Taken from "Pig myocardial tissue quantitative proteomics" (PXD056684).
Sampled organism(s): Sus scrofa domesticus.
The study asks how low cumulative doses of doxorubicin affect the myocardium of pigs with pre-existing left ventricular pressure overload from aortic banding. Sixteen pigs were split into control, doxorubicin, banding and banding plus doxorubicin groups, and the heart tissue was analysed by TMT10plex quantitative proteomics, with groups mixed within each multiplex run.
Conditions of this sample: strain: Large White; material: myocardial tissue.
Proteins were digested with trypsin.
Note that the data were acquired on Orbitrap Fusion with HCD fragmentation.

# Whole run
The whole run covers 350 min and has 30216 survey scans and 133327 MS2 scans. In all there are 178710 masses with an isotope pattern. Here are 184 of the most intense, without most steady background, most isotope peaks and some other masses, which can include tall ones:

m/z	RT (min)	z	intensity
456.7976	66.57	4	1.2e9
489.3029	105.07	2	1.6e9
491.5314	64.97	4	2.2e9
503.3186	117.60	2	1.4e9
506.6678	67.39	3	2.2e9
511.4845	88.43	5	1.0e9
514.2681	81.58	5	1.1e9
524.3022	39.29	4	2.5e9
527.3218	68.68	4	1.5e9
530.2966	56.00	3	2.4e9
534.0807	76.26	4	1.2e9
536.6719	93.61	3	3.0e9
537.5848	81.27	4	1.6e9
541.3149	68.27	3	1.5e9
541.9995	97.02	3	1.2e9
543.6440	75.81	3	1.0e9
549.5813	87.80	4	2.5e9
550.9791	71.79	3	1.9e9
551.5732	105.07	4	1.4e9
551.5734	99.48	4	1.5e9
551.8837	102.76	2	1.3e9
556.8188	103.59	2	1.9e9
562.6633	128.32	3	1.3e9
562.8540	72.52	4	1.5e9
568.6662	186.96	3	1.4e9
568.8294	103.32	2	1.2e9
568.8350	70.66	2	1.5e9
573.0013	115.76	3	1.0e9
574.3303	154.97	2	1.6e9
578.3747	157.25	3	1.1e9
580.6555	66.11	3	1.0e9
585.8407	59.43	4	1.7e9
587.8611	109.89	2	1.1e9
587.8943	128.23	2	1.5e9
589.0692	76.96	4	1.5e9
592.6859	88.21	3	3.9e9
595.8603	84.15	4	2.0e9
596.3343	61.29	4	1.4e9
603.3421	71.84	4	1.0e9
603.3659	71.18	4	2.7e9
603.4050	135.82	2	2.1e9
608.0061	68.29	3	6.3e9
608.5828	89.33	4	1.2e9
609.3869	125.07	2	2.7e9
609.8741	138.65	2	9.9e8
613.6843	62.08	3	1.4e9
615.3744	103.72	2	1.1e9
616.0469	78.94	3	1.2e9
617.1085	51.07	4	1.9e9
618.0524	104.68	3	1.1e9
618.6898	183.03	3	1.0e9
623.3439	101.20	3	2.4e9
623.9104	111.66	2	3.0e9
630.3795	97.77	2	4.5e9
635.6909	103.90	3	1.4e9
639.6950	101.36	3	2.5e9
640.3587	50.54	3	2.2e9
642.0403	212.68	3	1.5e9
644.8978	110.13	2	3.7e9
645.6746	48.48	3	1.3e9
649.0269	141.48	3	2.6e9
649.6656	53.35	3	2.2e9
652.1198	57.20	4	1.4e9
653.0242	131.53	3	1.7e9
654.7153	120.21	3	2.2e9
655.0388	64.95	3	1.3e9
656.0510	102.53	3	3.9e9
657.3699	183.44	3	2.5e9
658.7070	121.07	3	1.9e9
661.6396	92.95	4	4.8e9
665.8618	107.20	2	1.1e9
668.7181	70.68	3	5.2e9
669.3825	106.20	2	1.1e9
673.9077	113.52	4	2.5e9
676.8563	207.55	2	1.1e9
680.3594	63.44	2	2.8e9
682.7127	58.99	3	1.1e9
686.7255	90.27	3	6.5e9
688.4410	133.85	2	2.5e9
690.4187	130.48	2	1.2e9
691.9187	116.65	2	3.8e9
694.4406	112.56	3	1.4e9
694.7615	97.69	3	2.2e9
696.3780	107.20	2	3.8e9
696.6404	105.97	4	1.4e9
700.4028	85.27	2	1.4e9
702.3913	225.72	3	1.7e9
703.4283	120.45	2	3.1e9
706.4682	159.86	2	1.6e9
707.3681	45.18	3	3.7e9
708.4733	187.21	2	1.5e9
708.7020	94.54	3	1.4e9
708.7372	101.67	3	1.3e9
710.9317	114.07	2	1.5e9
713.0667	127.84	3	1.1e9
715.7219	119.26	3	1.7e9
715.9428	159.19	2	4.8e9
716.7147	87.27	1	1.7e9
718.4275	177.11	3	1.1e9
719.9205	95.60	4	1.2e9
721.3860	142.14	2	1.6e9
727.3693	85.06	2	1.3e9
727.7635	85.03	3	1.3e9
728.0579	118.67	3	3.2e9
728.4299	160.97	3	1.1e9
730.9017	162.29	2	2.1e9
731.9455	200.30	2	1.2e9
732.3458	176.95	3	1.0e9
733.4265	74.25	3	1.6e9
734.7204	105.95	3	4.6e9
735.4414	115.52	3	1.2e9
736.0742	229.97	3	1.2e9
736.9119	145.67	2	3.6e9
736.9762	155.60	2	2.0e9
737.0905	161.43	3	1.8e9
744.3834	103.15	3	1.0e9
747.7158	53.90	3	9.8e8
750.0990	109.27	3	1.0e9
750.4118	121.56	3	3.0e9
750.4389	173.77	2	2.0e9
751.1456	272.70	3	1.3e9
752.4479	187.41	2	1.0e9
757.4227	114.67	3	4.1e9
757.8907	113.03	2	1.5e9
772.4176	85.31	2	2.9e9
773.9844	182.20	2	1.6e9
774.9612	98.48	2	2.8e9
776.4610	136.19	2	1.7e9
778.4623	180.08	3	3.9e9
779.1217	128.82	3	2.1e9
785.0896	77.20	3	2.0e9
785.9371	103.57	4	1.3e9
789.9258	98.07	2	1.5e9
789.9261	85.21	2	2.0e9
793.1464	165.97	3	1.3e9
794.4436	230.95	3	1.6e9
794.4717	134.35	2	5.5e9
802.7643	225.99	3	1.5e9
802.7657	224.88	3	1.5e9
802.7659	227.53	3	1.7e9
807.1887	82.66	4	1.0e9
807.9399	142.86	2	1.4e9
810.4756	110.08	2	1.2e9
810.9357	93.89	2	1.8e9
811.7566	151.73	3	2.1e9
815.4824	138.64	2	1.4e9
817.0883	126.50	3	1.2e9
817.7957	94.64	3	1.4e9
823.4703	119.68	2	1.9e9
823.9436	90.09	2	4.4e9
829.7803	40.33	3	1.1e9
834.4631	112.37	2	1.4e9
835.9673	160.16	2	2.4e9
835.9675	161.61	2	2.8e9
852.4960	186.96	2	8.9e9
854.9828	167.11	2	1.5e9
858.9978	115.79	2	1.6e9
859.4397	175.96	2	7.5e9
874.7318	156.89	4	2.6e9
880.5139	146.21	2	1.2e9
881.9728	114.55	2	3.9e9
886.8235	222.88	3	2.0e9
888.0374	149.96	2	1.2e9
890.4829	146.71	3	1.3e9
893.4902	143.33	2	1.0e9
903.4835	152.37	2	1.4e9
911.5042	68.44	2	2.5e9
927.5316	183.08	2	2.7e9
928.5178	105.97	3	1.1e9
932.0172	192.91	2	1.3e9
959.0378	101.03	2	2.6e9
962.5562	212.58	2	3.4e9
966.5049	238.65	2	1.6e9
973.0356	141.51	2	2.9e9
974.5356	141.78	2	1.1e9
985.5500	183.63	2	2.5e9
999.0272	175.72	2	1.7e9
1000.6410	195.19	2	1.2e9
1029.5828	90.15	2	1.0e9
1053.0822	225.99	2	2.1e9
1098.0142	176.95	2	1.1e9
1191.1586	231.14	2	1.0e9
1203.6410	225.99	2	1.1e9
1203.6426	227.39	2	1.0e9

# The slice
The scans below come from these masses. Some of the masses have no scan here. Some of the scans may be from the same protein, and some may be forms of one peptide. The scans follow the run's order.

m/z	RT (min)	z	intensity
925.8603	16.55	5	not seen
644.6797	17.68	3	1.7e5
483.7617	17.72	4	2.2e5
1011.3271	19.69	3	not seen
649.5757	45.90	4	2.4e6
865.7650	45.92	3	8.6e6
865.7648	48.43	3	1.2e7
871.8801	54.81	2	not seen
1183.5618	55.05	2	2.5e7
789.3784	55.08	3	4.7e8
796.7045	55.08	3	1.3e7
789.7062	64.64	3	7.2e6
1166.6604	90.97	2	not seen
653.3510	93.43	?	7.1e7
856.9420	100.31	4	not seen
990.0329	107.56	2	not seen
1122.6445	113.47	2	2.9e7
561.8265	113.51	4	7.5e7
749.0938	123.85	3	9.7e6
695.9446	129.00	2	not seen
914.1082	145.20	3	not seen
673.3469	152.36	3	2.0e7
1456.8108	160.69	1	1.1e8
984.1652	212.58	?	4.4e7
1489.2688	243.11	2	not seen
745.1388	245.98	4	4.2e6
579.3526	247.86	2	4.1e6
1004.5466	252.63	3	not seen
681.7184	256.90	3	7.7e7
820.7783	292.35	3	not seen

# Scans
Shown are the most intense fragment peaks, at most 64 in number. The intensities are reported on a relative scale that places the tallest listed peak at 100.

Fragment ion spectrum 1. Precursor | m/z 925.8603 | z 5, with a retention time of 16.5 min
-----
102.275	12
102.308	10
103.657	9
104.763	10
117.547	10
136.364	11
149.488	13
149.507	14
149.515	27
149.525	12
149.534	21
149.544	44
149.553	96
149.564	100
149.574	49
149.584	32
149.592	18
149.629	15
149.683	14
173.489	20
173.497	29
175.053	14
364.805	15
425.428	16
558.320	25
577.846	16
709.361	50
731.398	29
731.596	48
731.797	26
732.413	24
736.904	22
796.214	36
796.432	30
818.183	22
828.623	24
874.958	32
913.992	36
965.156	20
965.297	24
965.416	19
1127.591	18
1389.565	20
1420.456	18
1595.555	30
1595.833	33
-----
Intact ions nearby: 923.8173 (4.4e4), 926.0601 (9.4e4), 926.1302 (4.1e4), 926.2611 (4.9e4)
Interpreted peaks: nothing assigned
Putative peptide: none found

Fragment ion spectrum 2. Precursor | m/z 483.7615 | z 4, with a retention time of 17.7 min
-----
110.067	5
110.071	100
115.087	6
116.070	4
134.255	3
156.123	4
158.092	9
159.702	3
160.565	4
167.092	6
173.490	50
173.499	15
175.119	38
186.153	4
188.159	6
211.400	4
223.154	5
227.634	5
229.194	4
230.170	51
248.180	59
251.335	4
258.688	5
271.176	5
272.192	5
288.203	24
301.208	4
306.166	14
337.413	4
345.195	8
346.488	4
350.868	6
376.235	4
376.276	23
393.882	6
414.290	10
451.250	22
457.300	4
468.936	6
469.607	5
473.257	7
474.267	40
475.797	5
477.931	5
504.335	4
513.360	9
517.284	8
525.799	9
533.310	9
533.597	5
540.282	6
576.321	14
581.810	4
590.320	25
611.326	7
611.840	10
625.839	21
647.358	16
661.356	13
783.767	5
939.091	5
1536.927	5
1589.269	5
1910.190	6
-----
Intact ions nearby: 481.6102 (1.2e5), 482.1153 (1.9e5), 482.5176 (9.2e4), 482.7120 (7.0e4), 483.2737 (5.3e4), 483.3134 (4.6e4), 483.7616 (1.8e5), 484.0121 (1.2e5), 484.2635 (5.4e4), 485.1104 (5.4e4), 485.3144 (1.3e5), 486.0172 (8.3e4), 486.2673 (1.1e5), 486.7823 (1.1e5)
Interpreted peaks:
H immonium 110.07
y1-NH3 158.09
y1 175.12
whole tag 230.17
y2-NH3 271.18
y2 288.20
b1 301.21
y5^2 306.17
b7^3 350.87
b8^3 393.88
b2 414.29
y4 474.27
b3 513.36
b7-NH3^2 517.28
b7^2 525.80
b8-NH3^2 581.81
b8^2 590.32
y5 611.33
b9^2 625.84
b10^2 661.36
Putative peptide: [TMT6plex]-ALVHERDEAAHGELR (confident, 99%)

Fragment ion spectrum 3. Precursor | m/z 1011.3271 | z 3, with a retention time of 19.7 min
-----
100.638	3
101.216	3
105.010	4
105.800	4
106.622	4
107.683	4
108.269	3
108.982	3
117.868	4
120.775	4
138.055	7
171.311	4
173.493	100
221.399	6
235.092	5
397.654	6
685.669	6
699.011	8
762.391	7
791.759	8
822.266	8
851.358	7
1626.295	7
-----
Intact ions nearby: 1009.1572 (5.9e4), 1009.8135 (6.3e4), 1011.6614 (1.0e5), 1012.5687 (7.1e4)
Interpreted peaks: nothing assigned
Putative peptide: unknown

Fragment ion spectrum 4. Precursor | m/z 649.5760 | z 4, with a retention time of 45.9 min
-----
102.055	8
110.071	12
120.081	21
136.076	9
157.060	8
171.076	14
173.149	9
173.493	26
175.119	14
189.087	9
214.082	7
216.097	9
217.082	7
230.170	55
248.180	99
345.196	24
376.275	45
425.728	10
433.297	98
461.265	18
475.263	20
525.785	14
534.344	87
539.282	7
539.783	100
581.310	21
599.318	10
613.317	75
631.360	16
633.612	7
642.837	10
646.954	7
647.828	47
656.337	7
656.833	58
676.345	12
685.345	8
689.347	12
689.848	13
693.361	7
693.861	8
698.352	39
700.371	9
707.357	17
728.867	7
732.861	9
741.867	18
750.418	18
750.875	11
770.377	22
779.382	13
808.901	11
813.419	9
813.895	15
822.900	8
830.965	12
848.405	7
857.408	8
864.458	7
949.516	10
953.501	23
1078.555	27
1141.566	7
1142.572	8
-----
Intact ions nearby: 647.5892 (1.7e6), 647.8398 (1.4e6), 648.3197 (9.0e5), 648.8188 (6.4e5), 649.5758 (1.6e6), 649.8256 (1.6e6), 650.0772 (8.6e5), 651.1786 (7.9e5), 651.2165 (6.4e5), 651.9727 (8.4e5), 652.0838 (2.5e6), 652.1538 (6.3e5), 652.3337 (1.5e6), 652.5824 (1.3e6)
Interpreted peaks:
E immonium 102.06
F immonium 120.08
y1 376.28
b6^2 425.73
y2 433.30
b7^2 475.26
y3 534.34
y9-H2O^2 539.28
b8^2 539.78
b9^2 613.32
y4-H2O 631.36
b10-H2O^2 647.83
b10^2 656.83
b4-NH3 689.35
b11-H2O^2 698.35
b11^2 707.36
b12-H2O^2 741.87
y5 750.42
b12^2 750.88
b13-H2O^2 770.38
b13^2 779.38
b14-H2O^2 813.90
b14^2 822.90
b15-H2O^2 857.41
y6 864.46
b7 949.52
b8 1078.56
Putative peptide: TK[TMT6plex]SC[Carbamidomethyl]SGVEFSTSGSSNTDTGK[TMT6plex] (probable, 90%)

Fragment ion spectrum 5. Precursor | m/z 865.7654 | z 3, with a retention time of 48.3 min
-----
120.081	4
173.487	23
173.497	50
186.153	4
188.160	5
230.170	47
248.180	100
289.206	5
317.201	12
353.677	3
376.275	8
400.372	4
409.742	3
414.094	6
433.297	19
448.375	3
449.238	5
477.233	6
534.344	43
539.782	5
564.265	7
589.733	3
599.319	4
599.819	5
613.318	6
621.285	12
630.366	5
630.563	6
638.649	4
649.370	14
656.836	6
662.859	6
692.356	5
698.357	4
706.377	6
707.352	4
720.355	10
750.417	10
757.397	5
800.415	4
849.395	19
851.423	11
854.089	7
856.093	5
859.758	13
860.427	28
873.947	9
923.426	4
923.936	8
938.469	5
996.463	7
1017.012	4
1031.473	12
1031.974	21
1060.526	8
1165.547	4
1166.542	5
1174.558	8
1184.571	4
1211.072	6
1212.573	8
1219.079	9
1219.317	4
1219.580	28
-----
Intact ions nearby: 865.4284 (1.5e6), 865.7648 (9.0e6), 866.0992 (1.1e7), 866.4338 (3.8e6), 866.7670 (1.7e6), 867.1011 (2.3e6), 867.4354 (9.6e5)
Same neutral mass as scan 4, in a different charge state, but 2 min later. Shared peaks include that scan's b8^2, b9^2, b10^2, b11^2, y1, y2, y3 and y5.
Interpreted peaks:
F immonium 120.08
whole tag 230.17
y1 376.28
y2 433.30
y3 534.34
b8^2 539.78
b9^2 613.32
y4 649.37
b10^2 656.84
internal K[TMT6plex]SC[Carbamidomethyl]S 692.36
b4 706.38
b11^2 707.35
y5 750.42
precursor-H2O^3 859.76
b16^2 923.43
b18^2 1031.47
b18^2+i 1031.97
b8-H2O 1060.53
y10-NH3 1165.55
y10-NH3+i 1166.54
Putative peptide: TK[TMT6plex]SC[Carbamidomethyl]SGVEFSTSGSSNTDTGK[TMT6plex] (probable, 90%)

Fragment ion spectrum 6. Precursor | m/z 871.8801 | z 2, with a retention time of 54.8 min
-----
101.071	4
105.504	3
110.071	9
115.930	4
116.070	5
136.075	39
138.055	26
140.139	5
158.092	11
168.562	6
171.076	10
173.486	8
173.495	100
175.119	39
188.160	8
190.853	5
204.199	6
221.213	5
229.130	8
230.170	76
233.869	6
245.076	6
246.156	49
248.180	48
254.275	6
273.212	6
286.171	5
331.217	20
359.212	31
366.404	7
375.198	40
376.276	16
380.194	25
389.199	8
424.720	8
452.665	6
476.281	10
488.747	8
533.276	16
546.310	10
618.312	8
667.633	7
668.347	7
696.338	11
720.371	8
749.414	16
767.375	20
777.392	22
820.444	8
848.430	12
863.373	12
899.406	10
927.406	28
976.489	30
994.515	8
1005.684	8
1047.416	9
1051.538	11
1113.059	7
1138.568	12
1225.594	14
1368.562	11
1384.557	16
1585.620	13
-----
Interpreted peaks:
Y immonium 136.08
y1-NH3 158.09
y1 175.12
y2-NH3 229.13
whole tag 230.17
y2 246.16
a1 331.22
b1 359.21
y3 375.20
b3 533.28
a4 668.35
b4 696.34
b5 767.38
precursor-NH3^2 863.37
a6 899.41
b6 927.41
y8 1047.42
b9 1368.56
y11 1384.56
Putative peptide: [TMT6plex]-ESSYAC[Carbamidomethyl]YYDEAR (confident, 99%)

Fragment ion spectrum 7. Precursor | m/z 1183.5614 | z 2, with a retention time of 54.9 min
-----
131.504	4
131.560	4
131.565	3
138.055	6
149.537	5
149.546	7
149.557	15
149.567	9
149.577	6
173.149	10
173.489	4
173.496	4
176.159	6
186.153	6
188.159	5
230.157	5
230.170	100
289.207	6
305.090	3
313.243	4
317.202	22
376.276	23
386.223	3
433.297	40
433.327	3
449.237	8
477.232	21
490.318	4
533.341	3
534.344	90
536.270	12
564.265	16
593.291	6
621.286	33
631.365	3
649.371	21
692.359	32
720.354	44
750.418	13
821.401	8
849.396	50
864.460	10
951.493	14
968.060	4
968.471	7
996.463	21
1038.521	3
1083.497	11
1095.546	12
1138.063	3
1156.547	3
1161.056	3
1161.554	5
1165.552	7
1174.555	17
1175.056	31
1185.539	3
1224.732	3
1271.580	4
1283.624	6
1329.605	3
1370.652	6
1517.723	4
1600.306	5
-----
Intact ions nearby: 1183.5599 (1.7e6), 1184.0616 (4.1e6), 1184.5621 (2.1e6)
Against scan 5, this peptide measures about 229.17 Da lighter. Shared peaks include scan 5's y1, y2, y3, y4 and y5.
Interpreted peaks:
whole tag 230.17
a1 289.21
internal C[Carbamidomethyl]SG 305.09
b1 317.20
y1 376.28
y2 433.30
a2 449.24
b2 477.23
y3 534.34
a3 536.27
b3 564.27
a4 593.29
b4 621.29
y4-H2O 631.37
y4 649.37
a5 692.36
b5 720.35
y5 750.42
a6 821.40
b6 849.40
y6 864.46
y7 951.49
a7 968.47
b7 996.46
y8 1038.52
b8 1083.50
y9 1095.55
y10-NH3 1165.55
precursor-H2O^2 1174.56
precursor-NH3^2 1175.06
b10 1271.58
y11 1283.62
y12 1370.65
y13 1517.72
Putative peptide: [TMT6plex]-SC[Carbamidomethyl]SGVEFSTSGSSNTDTGK[TMT6plex] (confident, 99%)

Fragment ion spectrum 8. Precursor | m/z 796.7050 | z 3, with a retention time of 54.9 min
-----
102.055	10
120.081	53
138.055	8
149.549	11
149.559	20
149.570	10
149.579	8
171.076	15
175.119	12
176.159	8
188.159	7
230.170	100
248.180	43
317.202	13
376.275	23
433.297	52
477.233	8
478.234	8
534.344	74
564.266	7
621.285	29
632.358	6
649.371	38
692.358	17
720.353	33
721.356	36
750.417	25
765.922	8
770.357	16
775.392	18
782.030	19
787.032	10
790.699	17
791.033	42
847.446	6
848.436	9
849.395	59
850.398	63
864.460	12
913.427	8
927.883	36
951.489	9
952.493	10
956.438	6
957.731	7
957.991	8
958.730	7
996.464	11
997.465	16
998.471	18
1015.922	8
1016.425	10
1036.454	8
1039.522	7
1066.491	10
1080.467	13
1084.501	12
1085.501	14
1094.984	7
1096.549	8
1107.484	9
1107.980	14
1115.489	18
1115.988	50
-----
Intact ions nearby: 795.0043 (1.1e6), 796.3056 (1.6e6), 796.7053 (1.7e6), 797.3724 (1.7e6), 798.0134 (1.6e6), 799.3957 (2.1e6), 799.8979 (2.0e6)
Interpreted peaks: nothing assigned
Putative peptide: none found

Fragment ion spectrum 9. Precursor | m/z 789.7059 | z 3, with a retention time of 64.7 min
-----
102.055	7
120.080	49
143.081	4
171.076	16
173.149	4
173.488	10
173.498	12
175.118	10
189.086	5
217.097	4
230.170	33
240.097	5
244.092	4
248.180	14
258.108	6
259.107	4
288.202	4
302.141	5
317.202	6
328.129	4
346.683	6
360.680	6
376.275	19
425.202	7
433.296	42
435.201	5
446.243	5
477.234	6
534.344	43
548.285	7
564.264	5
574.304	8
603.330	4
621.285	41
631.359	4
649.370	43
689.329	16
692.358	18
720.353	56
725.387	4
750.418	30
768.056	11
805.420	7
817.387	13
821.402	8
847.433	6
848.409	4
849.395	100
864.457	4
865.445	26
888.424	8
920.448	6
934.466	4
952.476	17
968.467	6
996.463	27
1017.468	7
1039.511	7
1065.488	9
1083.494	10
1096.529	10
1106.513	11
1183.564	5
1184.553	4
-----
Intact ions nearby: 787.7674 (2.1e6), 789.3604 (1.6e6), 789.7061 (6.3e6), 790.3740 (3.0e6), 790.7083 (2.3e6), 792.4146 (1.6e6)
Compared with scan 7, the neutral mass is about 0.99 Da heavier. Shared peaks include scan 7's b6, b7, b8, y1, y2, y3, y4 and y5. Shifted by that mass: scan 7's y6 to 865.45, y7 to 952.48, y8 to 1039.51, y9 to 1096.53.
Interpreted peaks:
E immonium 102.06
F immonium 120.08
internal ST-H2O 171.08
internal ST 189.09
whole tag 230.17
b1 317.20
y1 376.28
y2 433.30
b2 477.23
y3 534.34
b3 564.26
b4 621.29
y4-H2O 631.36
y4 649.37
a5 692.36
b5 720.35
y5 750.42
a6 821.40
y6-H2O 847.43
b6 849.40
y6 865.45
y7-H2O 934.47
y7 952.48
a7 968.47
b7 996.46
y8 1039.51
b8-H2O 1065.49
b8 1083.49
y9 1096.53
y10 1183.56
b9 1184.55
Putative peptide: [TMT6plex]-SC[Carbamidomethyl]SGVEFSTSGSSN[Deamidated]TDTGK[TMT6plex] (confident, 98%)

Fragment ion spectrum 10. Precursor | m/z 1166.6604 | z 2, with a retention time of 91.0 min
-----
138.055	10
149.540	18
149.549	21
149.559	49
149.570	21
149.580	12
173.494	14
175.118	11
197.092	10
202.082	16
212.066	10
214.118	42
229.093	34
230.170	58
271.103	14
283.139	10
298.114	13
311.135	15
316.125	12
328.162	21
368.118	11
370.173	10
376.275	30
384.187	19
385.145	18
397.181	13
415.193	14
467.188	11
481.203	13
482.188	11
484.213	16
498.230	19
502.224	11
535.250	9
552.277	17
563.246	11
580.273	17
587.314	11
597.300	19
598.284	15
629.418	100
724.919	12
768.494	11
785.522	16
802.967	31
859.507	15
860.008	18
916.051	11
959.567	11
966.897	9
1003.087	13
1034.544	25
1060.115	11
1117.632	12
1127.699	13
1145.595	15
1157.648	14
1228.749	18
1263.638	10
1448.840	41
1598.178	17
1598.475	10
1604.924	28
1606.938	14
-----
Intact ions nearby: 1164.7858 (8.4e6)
Interpreted peaks:
b2-NH3 197.09
internal NS 202.08
b2 214.12
internal NN 229.09
whole tag 230.17
internal NNS-H2O 298.11
b3-NH3 311.14
internal NNS 316.13
b3 328.16
y1 376.28
b4-H2O 397.18
b4 415.19
b5-H2O 484.21
b5 502.22
b6-H2O 597.30
b6-NH3 598.28
y4 629.42
y11^2 724.92
y5-NH3 768.49
y5 785.52
y13^2 802.97
y14^2 859.51
y14^2+i 860.01
y15^2 916.05
y16^2 959.57
y17^2 1003.09
y18^2 1060.12
y8 1127.70
precursor-H2O^2 1157.65
y9 1228.75
y11 1448.84
y13 1604.92
Putative peptide: VNNSSLIGVGYTQTLRPGVK[TMT6plex] (confident, 99%)

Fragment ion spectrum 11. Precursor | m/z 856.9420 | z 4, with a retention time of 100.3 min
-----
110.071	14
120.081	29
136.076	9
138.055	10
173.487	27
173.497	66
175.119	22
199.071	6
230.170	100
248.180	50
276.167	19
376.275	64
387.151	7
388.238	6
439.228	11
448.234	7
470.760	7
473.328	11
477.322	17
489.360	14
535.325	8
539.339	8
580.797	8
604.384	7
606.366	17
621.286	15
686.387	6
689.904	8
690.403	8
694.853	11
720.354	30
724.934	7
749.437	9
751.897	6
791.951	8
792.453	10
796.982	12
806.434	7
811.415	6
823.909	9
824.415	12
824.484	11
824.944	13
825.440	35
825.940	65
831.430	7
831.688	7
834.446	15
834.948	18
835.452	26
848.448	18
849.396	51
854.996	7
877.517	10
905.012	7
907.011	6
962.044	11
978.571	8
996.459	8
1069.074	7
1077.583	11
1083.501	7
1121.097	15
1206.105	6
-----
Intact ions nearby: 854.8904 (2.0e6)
Against scan 7, this peptide measures about 1058.63 Da heavier. Shared peaks include scan 7's b4, b5, b6, b7, b8 and y1.
Interpreted peaks:
F immonium 120.08
whole tag 230.17
y1 376.28
y2 477.32
y3 606.37
b4 621.29
b5 720.35
y11^2 796.98
b6 849.40
y6 877.52
y13^2 905.01
y14^2 962.04
y7 978.57
b7 996.46
y17-NH3^2 1069.07
y17^2 1077.58
b8 1083.50
y18^2 1121.10
Putative peptide: [TMT6plex]-SC[Carbamidomethyl]SGVEFSTSGSSNTDTGK[TMT6plex]VTGTLETK[TMT6plex] (confident, 99%)

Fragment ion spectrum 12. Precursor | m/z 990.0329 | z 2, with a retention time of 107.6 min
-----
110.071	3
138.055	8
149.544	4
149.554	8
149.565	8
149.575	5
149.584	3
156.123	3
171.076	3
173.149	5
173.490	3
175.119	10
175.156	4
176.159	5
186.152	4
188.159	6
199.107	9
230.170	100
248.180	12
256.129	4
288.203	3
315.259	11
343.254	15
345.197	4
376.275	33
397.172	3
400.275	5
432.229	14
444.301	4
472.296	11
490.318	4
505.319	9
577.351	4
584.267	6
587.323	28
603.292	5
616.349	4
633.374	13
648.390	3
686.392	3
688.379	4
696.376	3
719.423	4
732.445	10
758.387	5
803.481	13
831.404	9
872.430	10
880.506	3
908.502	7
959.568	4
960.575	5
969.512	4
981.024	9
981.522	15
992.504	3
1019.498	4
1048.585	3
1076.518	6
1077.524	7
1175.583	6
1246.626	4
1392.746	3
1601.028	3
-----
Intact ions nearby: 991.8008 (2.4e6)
Interpreted peaks:
whole tag 230.17
a1 315.26
b1 343.25
y1 376.28
a2 444.30
b2 472.30
y2 505.32
b3 587.32
y3-NH3 616.35
y3 633.37
y11^2 696.38
y4 732.45
b5 758.39
y5 803.48
b6 872.43
y7 959.57
y7+i 960.58
precursor-NH3^2 981.02
precursor-NH3^2+i 981.52
b7 1019.50
b8 1076.52
b8+i 1077.52
b9 1175.58
b10 1246.63
Putative peptide: [TMT6plex]-IEDGNNFGVAVQEK[TMT6plex] via the M+1 peak (probable, 90%)

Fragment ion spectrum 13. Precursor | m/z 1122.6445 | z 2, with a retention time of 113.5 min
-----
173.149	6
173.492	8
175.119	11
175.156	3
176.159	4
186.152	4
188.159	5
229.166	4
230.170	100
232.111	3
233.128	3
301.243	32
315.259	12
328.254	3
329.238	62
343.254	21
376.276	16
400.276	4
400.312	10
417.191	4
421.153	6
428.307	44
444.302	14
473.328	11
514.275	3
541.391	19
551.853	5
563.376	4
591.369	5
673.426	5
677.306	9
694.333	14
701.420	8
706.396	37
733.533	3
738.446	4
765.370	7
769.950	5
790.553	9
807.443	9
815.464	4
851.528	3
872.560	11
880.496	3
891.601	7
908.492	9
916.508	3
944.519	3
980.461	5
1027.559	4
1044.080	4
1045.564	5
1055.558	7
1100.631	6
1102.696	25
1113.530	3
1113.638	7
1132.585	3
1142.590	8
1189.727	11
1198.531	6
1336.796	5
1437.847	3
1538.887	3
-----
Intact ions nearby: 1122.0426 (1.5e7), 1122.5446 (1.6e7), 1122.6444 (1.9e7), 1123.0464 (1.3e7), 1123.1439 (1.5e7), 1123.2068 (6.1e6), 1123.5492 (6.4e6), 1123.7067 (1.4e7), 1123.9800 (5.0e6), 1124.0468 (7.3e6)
Interpreted peaks:
whole tag 230.17
a1 315.26
b1 343.25
y1 376.28
b2 444.30
a3 563.38
b3 591.37
b4 706.40
y2 733.53
y10^2 769.95
y3 790.55
b5 807.44
a6 880.50
y4 891.60
b6 908.49
a7 1027.56
b7 1055.56
y6 1102.70
precursor-H2O^2 1113.64
b8 1142.59
y7 1189.73
y8 1336.80
y9 1437.85
y10 1538.89
Putative peptide: [TMT6plex]-LTFDTTFSPNTGK[TMT6plex]K[TMT6plex] (confident, 99%)
Apparently also in the isolation window: [TMT6plex]-VVLC[Carbamidomethyl]GGTESMSQAPYC[Carbamidomethyl]VR (2+), giving y1 175.12, b2 428.31, b3 541.39, y5 694.33, b4 701.42, y6 765.37, b6 815.46, b7 916.51, y8 980.46, b9 1132.59, y10 1198.53

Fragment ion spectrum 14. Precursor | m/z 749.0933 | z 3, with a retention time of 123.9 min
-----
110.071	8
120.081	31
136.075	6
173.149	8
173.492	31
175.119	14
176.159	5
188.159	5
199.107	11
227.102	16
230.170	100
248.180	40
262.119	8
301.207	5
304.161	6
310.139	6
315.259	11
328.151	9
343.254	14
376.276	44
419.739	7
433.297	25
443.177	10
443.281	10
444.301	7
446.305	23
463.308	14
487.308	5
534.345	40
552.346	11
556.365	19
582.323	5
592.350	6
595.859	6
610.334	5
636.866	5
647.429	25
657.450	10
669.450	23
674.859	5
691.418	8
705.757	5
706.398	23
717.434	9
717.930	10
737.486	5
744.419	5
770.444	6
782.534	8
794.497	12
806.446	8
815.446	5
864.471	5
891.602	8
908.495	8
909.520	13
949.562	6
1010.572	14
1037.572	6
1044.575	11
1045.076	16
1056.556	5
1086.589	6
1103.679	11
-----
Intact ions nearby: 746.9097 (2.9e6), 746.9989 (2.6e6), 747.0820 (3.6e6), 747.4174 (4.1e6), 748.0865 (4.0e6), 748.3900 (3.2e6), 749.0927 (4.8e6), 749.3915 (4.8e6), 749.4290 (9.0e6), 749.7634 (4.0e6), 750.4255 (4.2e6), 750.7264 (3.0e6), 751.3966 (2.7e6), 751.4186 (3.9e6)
Relative to scan 13, the neutral mass is about 0.98 Da heavier. Shared peaks include that scan's b1, b2, b4, b6, y1 and y4. Shifted by that mass, divided by the ion's charge: scan 13's y6 to 1103.68, y10^2 to 770.44.
Interpreted peaks:
F immonium 120.08
whole tag 230.17
a1 315.26
b1 343.25
y1 376.28
b2 444.30
y4^2 446.31
y6^2 552.35
y7^2 595.86
b4 706.40
y10^2 770.44
y4 891.60
b6 908.50
y6 1103.68
Putative peptide: [TMT6plex]-LTFDTTFSPN[Deamidated]TGK[TMT6plex]K[TMT6plex] (confident, 98%)

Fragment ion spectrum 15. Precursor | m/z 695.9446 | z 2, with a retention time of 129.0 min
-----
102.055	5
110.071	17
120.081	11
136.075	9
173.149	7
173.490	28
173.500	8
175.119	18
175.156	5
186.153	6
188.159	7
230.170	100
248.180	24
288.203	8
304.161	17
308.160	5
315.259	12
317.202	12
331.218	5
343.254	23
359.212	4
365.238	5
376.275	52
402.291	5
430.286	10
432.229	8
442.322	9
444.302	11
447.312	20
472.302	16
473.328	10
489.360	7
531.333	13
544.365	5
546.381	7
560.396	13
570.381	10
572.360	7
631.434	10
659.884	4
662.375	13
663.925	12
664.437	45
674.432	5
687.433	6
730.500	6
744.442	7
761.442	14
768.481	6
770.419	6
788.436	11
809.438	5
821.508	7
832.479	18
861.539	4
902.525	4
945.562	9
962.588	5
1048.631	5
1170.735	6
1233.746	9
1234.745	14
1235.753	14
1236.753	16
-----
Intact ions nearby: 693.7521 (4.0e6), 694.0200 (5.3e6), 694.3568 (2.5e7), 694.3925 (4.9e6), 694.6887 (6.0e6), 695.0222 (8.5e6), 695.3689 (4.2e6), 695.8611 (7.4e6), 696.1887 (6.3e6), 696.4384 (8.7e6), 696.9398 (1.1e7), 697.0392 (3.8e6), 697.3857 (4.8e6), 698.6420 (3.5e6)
Interpreted peaks:
F immonium 120.08
whole tag 230.17
a1 315.26
b1 343.25
y1 376.28
b2 442.32
y2 489.36
y3 546.38
b3 570.38
precursor-NH3^2 687.43
y5 821.51
b6 902.53
y7 1048.63
Putative peptide: [TMT6plex]-LVQFQGLK[TMT6plex] (confident, 99%)
Apparently also in the isolation window: [TMT6plex]-SLTMVALAK[TMT6plex] (2+), giving b2 430.29, y2 447.31, b3 531.33, y3 560.40, y4 631.43, b4 662.38, y5 730.50, b5 761.44, b6 832.48, y6 861.54, b7 945.56, y7 962.59

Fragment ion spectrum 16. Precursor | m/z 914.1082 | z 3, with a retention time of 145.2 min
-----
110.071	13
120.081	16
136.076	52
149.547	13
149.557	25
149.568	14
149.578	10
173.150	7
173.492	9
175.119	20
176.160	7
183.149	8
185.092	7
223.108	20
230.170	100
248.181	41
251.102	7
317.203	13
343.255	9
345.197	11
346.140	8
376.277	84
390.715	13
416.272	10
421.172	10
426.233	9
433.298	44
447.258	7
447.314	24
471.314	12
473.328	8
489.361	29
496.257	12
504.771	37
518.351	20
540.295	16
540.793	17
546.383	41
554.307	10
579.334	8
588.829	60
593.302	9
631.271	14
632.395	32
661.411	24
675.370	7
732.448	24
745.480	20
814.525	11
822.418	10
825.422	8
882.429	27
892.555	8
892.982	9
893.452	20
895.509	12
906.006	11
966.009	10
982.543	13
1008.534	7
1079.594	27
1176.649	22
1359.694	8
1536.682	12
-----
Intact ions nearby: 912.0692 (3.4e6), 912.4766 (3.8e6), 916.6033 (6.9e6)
Interpreted peaks:
Y immonium 136.08
whole tag 230.17
b3-H2O 346.14
y1 376.28
y2-NH3 416.27
b4 421.17
y2 433.30
y3 546.38
y9^2 588.83
internal PPSYAD 631.27
y4 661.41
y5 732.45
y6 895.51
y15^2 966.01
y7 982.54
y8 1079.59
y9 1176.65
Putative peptide: [Acetyl]-ASYGQTC[Carbamidomethyl]PRPMC[Carbamidomethyl]IPPSYADLGK[TMT6plex] (confident, 99%)

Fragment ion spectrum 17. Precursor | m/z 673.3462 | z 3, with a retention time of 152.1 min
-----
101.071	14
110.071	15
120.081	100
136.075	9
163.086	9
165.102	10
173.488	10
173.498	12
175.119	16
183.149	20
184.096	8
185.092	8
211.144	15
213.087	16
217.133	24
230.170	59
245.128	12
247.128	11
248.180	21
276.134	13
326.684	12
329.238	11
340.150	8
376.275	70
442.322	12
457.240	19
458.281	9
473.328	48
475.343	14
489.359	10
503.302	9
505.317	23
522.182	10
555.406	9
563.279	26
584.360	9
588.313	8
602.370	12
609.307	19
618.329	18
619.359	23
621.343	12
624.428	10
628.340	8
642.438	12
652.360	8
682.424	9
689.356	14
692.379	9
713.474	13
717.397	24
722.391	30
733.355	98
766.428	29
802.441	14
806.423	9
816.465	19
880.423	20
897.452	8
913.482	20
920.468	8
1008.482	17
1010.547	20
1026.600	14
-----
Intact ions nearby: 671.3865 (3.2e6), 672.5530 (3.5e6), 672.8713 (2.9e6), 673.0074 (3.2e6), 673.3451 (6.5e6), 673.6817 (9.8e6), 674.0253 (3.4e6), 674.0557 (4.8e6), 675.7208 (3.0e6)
Interpreted peaks:
Q immonium 101.07
F immonium 120.08
whole tag 230.17
y1 376.28
b3 503.30
y2 505.32
y12^3 563.28
b4 618.33
y3 619.36
b5 733.36
y4 766.43
b6 880.42
b7 1008.48
y6 1010.55
Putative peptide: [TMT6plex]-TTADDFQPFFNEK[TMT6plex] (confident, 99%)

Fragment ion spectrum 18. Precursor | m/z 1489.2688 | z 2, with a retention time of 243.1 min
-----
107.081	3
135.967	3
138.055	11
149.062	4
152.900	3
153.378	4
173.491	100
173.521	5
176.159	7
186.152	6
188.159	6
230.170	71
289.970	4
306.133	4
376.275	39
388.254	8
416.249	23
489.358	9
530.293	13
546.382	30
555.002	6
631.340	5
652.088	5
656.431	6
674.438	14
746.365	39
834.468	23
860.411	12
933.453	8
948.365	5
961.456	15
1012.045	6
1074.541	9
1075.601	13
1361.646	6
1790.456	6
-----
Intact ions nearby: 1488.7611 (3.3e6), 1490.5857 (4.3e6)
Interpreted peaks:
whole tag 230.17
y1 376.28
a1 388.25
b1 416.25
y2 489.36
b2 530.29
y3 546.38
b3 631.34
y4-H2O 656.43
y4 674.44
b4 746.37
y5 834.47
b5 860.41
b6 961.46
b7 1074.54
b10 1361.65
Putative peptide: [TMT6plex]-WNTDNTLGTEIAIEDQIC[Carbamidomethyl]QGLK[TMT6plex] (confident, 99%)

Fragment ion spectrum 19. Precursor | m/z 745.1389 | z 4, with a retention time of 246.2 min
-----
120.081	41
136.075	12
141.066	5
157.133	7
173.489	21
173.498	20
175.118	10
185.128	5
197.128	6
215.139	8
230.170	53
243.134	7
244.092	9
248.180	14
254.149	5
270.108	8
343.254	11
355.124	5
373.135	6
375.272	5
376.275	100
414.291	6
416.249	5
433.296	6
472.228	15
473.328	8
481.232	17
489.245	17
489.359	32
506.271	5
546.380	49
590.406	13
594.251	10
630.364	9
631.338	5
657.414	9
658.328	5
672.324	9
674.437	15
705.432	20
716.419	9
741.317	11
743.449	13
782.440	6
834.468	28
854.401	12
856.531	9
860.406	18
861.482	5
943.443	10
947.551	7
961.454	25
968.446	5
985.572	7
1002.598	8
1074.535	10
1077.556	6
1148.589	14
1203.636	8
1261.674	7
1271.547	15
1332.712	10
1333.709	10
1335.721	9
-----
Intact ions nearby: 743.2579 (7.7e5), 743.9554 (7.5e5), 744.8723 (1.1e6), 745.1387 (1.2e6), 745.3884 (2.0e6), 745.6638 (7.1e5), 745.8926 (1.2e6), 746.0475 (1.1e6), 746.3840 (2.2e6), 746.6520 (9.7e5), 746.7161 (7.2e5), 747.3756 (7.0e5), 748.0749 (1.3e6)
The same neutral mass as scan 18, at another charge, but 3 min later. Recurring here: that scan's b5, b6, b7, y1, y2, y3, y4 and y5.
Interpreted peaks:
whole tag 230.17
internal EDQ-H2O 355.12
internal EDQ 373.14
y1 376.28
b1 416.25
y2 489.36
y3 546.38
b3 631.34
y4-NH3 657.41
y4 674.44
y5 834.47
b5 860.41
b6-H2O 943.44
y6 947.55
b6 961.45
b7 1074.54
Putative peptide: [TMT6plex]-WNTDNTLGTEIAIEDQIC[Carbamidomethyl]QGLK[TMT6plex] (confident, 99%)

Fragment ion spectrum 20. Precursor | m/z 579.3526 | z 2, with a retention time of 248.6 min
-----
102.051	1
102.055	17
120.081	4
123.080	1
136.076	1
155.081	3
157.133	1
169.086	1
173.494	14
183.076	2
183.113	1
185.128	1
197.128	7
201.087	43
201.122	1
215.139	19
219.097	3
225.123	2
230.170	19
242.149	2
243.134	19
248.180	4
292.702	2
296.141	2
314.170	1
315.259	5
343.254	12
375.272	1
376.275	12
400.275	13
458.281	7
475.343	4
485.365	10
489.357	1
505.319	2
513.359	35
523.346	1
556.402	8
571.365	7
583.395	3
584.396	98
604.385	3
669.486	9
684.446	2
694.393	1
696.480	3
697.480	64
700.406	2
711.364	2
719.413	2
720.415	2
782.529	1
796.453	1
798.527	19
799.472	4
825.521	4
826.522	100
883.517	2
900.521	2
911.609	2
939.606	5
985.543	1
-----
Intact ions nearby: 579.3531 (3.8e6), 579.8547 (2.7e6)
Interpreted peaks:
E immonium 102.06
internal LA-CO 157.13
internal LA 185.13
y2-H2O 201.09
internal LE-CO 215.14
y2 219.10
internal LE-H2O 225.12
whole tag 230.17
internal GLA 242.15
internal LE 243.13
y3-H2O 314.17
a1 315.26
b1 343.25
b2 400.28
a3 485.37
b3 513.36
a4 556.40
b4 584.40
a5 669.49
b5 697.48
a6 798.53
b6 826.52
a7 911.61
b7 939.61
Putative peptide: [TMT6plex]-LGLALELEA (confident, 99%)

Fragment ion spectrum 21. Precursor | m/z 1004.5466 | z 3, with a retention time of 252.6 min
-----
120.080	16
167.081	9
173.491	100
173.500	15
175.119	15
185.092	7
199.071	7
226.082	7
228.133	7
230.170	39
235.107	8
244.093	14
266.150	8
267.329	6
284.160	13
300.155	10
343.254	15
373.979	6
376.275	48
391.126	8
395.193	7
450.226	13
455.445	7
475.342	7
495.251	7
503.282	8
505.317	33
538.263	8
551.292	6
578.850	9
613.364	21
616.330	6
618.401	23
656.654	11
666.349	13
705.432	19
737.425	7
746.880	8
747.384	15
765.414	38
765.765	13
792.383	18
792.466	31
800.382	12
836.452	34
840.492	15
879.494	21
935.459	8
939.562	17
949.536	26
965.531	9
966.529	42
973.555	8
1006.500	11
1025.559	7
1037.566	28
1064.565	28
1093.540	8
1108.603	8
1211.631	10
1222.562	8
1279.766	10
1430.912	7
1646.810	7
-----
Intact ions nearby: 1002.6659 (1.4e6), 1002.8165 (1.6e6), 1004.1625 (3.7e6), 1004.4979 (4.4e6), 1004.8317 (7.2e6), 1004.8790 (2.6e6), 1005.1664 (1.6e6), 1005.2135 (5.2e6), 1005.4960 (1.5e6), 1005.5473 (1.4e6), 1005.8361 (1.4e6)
Interpreted peaks:
y1 175.12
whole tag 230.17
y5 613.36
b4 747.38
y7 840.49
b6 935.46
y8 939.56
b7 1006.50
b8 1093.54
b9 1222.56
y11 1279.77
Putative peptide: [TMT6plex]-ETWTTSASEVQPSVLQVVNLPIVER (probable, 90%)

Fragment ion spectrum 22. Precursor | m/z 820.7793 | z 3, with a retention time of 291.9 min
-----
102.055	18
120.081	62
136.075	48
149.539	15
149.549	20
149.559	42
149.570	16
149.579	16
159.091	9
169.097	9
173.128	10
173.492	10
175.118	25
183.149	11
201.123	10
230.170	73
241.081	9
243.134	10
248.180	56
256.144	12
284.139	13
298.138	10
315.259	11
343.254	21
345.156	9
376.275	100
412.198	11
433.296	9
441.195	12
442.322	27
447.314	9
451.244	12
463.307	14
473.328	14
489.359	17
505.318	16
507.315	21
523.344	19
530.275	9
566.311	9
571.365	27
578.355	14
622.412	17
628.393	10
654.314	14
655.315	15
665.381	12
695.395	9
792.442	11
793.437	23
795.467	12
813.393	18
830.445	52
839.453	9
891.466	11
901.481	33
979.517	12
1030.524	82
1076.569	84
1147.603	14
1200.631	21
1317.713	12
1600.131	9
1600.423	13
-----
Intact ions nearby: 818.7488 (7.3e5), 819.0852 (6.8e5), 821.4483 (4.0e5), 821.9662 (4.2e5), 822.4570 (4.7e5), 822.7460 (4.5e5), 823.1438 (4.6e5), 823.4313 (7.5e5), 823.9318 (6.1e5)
Interpreted peaks:
E immonium 102.06
F immonium 120.08
W immonium 159.09
internal AP 169.10
y1 175.12
whole tag 230.17
internal EI 243.13
internal PW-CO 256.14
internal PW 284.14
a1 315.26
b1 343.25
internal PWQ 412.20
b2 442.32
y8-NH3^2 530.28
y4 566.31
b3 571.37
y5 665.38
y6 793.44
b6 830.45
b7 901.48
y7 979.52
b8 1030.52
y8 1076.57
y9 1147.60
b10 1200.63
y11 1317.71
Putative peptide: [TMT6plex]-IVEGSDAEIGLAPWQVMIFR (confident, 99%)

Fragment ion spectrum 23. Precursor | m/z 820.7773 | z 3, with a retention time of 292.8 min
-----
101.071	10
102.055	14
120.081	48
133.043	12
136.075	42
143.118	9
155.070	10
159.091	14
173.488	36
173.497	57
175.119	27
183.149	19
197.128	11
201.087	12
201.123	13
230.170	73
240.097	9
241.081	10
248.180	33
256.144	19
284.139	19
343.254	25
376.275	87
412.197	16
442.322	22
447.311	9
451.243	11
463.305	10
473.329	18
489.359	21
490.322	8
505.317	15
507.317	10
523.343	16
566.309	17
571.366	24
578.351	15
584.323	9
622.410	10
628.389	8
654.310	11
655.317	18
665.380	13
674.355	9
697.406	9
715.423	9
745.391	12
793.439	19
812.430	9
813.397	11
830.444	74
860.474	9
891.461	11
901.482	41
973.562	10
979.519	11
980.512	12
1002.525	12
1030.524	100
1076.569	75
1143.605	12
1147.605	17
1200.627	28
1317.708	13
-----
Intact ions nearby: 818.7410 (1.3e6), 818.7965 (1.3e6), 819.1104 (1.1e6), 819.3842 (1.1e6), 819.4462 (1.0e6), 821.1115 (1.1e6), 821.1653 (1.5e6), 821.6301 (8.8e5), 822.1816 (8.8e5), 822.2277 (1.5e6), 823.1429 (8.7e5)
Same precursor as scan 22. Shared peaks include that scan's y1, y4, y5, y6, y7, y8, y9 and y11.
Interpreted peaks:
Q immonium 101.07
E immonium 102.06
F immonium 120.08
W immonium 159.09
y1 175.12
internal AE 201.09
whole tag 230.17
internal PW-CO 256.14
internal PW 284.14
b1 343.25
internal PWQ 412.20
b2 442.32
y4 566.31
b3 571.37
b4 628.39
y5 665.38
b5-H2O 697.41
b5 715.42
y6 793.44
b6-H2O 812.43
b6 830.44
b7 901.48
y7 979.52
a8 1002.53
b8 1030.52
y8 1076.57
b9 1143.61
y9 1147.61
b10 1200.63
y11 1317.71
Putative peptide: [TMT6plex]-IVEGSDAEIGLAPWQVMIFR (confident, 99%)

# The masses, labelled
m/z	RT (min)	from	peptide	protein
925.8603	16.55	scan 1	no label	-
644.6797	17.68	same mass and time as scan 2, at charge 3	[TMT6plex]-ALVHERDEAAHGELR	PSME2
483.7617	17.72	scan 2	[TMT6plex]-ALVHERDEAAHGELR	PSME2
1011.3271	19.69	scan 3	no label	-
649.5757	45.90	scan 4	TK[TMT6plex]SC[Carbamidomethyl]SGVEFSTSGSSNTDTGK[TMT6plex]	VDAC2
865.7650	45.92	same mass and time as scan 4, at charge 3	TK[TMT6plex]SC[Carbamidomethyl]SGVEFSTSGSSNTDTGK[TMT6plex]	VDAC2
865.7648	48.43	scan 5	TK[TMT6plex]SC[Carbamidomethyl]SGVEFSTSGSSNTDTGK[TMT6plex]	VDAC2
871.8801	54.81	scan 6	[TMT6plex]-ESSYAC[Carbamidomethyl]YYDEAR	LGMN
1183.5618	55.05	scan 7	[TMT6plex]-SC[Carbamidomethyl]SGVEFSTSGSSNTDTGK[TMT6plex]	VDAC2
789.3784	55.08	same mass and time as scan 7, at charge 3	[TMT6plex]-SC[Carbamidomethyl]SGVEFSTSGSSNTDTGK[TMT6plex]	VDAC2
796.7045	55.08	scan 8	no label	-
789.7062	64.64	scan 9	[TMT6plex]-SC[Carbamidomethyl]SGVEFSTSGSSN[Deamidated]TDTGK[TMT6plex]	VDAC2
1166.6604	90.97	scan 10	VNNSSLIGVGYTQTLRPGVK[TMT6plex]	VDAC2
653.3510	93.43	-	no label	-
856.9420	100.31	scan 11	[TMT6plex]-SC[Carbamidomethyl]SGVEFSTSGSSNTDTGK[TMT6plex]VTGTLETK[TMT6plex]	VDAC2
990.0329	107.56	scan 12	[TMT6plex]-IEDGNNFGVAVQEK[TMT6plex] via the M+1 peak	PSME1
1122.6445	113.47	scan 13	[TMT6plex]-LTFDTTFSPNTGK[TMT6plex]K[TMT6plex]	VDAC2
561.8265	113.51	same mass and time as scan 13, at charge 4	[TMT6plex]-LTFDTTFSPNTGK[TMT6plex]K[TMT6plex]	VDAC2
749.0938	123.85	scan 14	[TMT6plex]-LTFDTTFSPN[Deamidated]TGK[TMT6plex]K[TMT6plex]	VDAC2
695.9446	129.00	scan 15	[TMT6plex]-LVQFQGLK[TMT6plex]	LGMN
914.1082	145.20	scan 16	[Acetyl]-ASYGQTC[Carbamidomethyl]PRPMC[Carbamidomethyl]IPPSYADLGK[TMT6plex]	VDAC2
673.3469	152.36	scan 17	[TMT6plex]-TTADDFQPFFNEK[TMT6plex]	F2
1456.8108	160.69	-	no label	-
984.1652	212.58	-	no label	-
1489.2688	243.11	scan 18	[TMT6plex]-WNTDNTLGTEIAIEDQIC[Carbamidomethyl]QGLK[TMT6plex]	VDAC2
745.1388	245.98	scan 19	[TMT6plex]-WNTDNTLGTEIAIEDQIC[Carbamidomethyl]QGLK[TMT6plex]	VDAC2
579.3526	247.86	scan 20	[TMT6plex]-LGLALELEA	VDAC2
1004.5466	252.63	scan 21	[TMT6plex]-ETWTTSASEVQPSVLQVVNLPIVER	F2
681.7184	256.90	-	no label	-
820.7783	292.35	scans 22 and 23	[TMT6plex]-IVEGSDAEIGLAPWQVMIFR	F2

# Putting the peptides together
- Scans 4, 5, 7, 9, 10, 11, 13, 14, 16, 18, 19 and 20: 8 peptides of Non-selective voltage-gated ion channel VDAC2 (VDAC2, Q9MZ15). These scans cover residues 2-23, 44-72, 86-121, 248-267 and 286-294 of its 294 residues.
- Scans 6 and 15: 2 peptides of Legumain (LGMN, A0A0B8RSP0). These scans cover residues 214-225 and 280-287 of its 433 residues.
- Scans 17, 21, 22 and 23: 3 peptides of Prothrombin (F2, Q19AZ8). These scans cover residues 316-328, 365-384 and 510-534 of its 623 residues.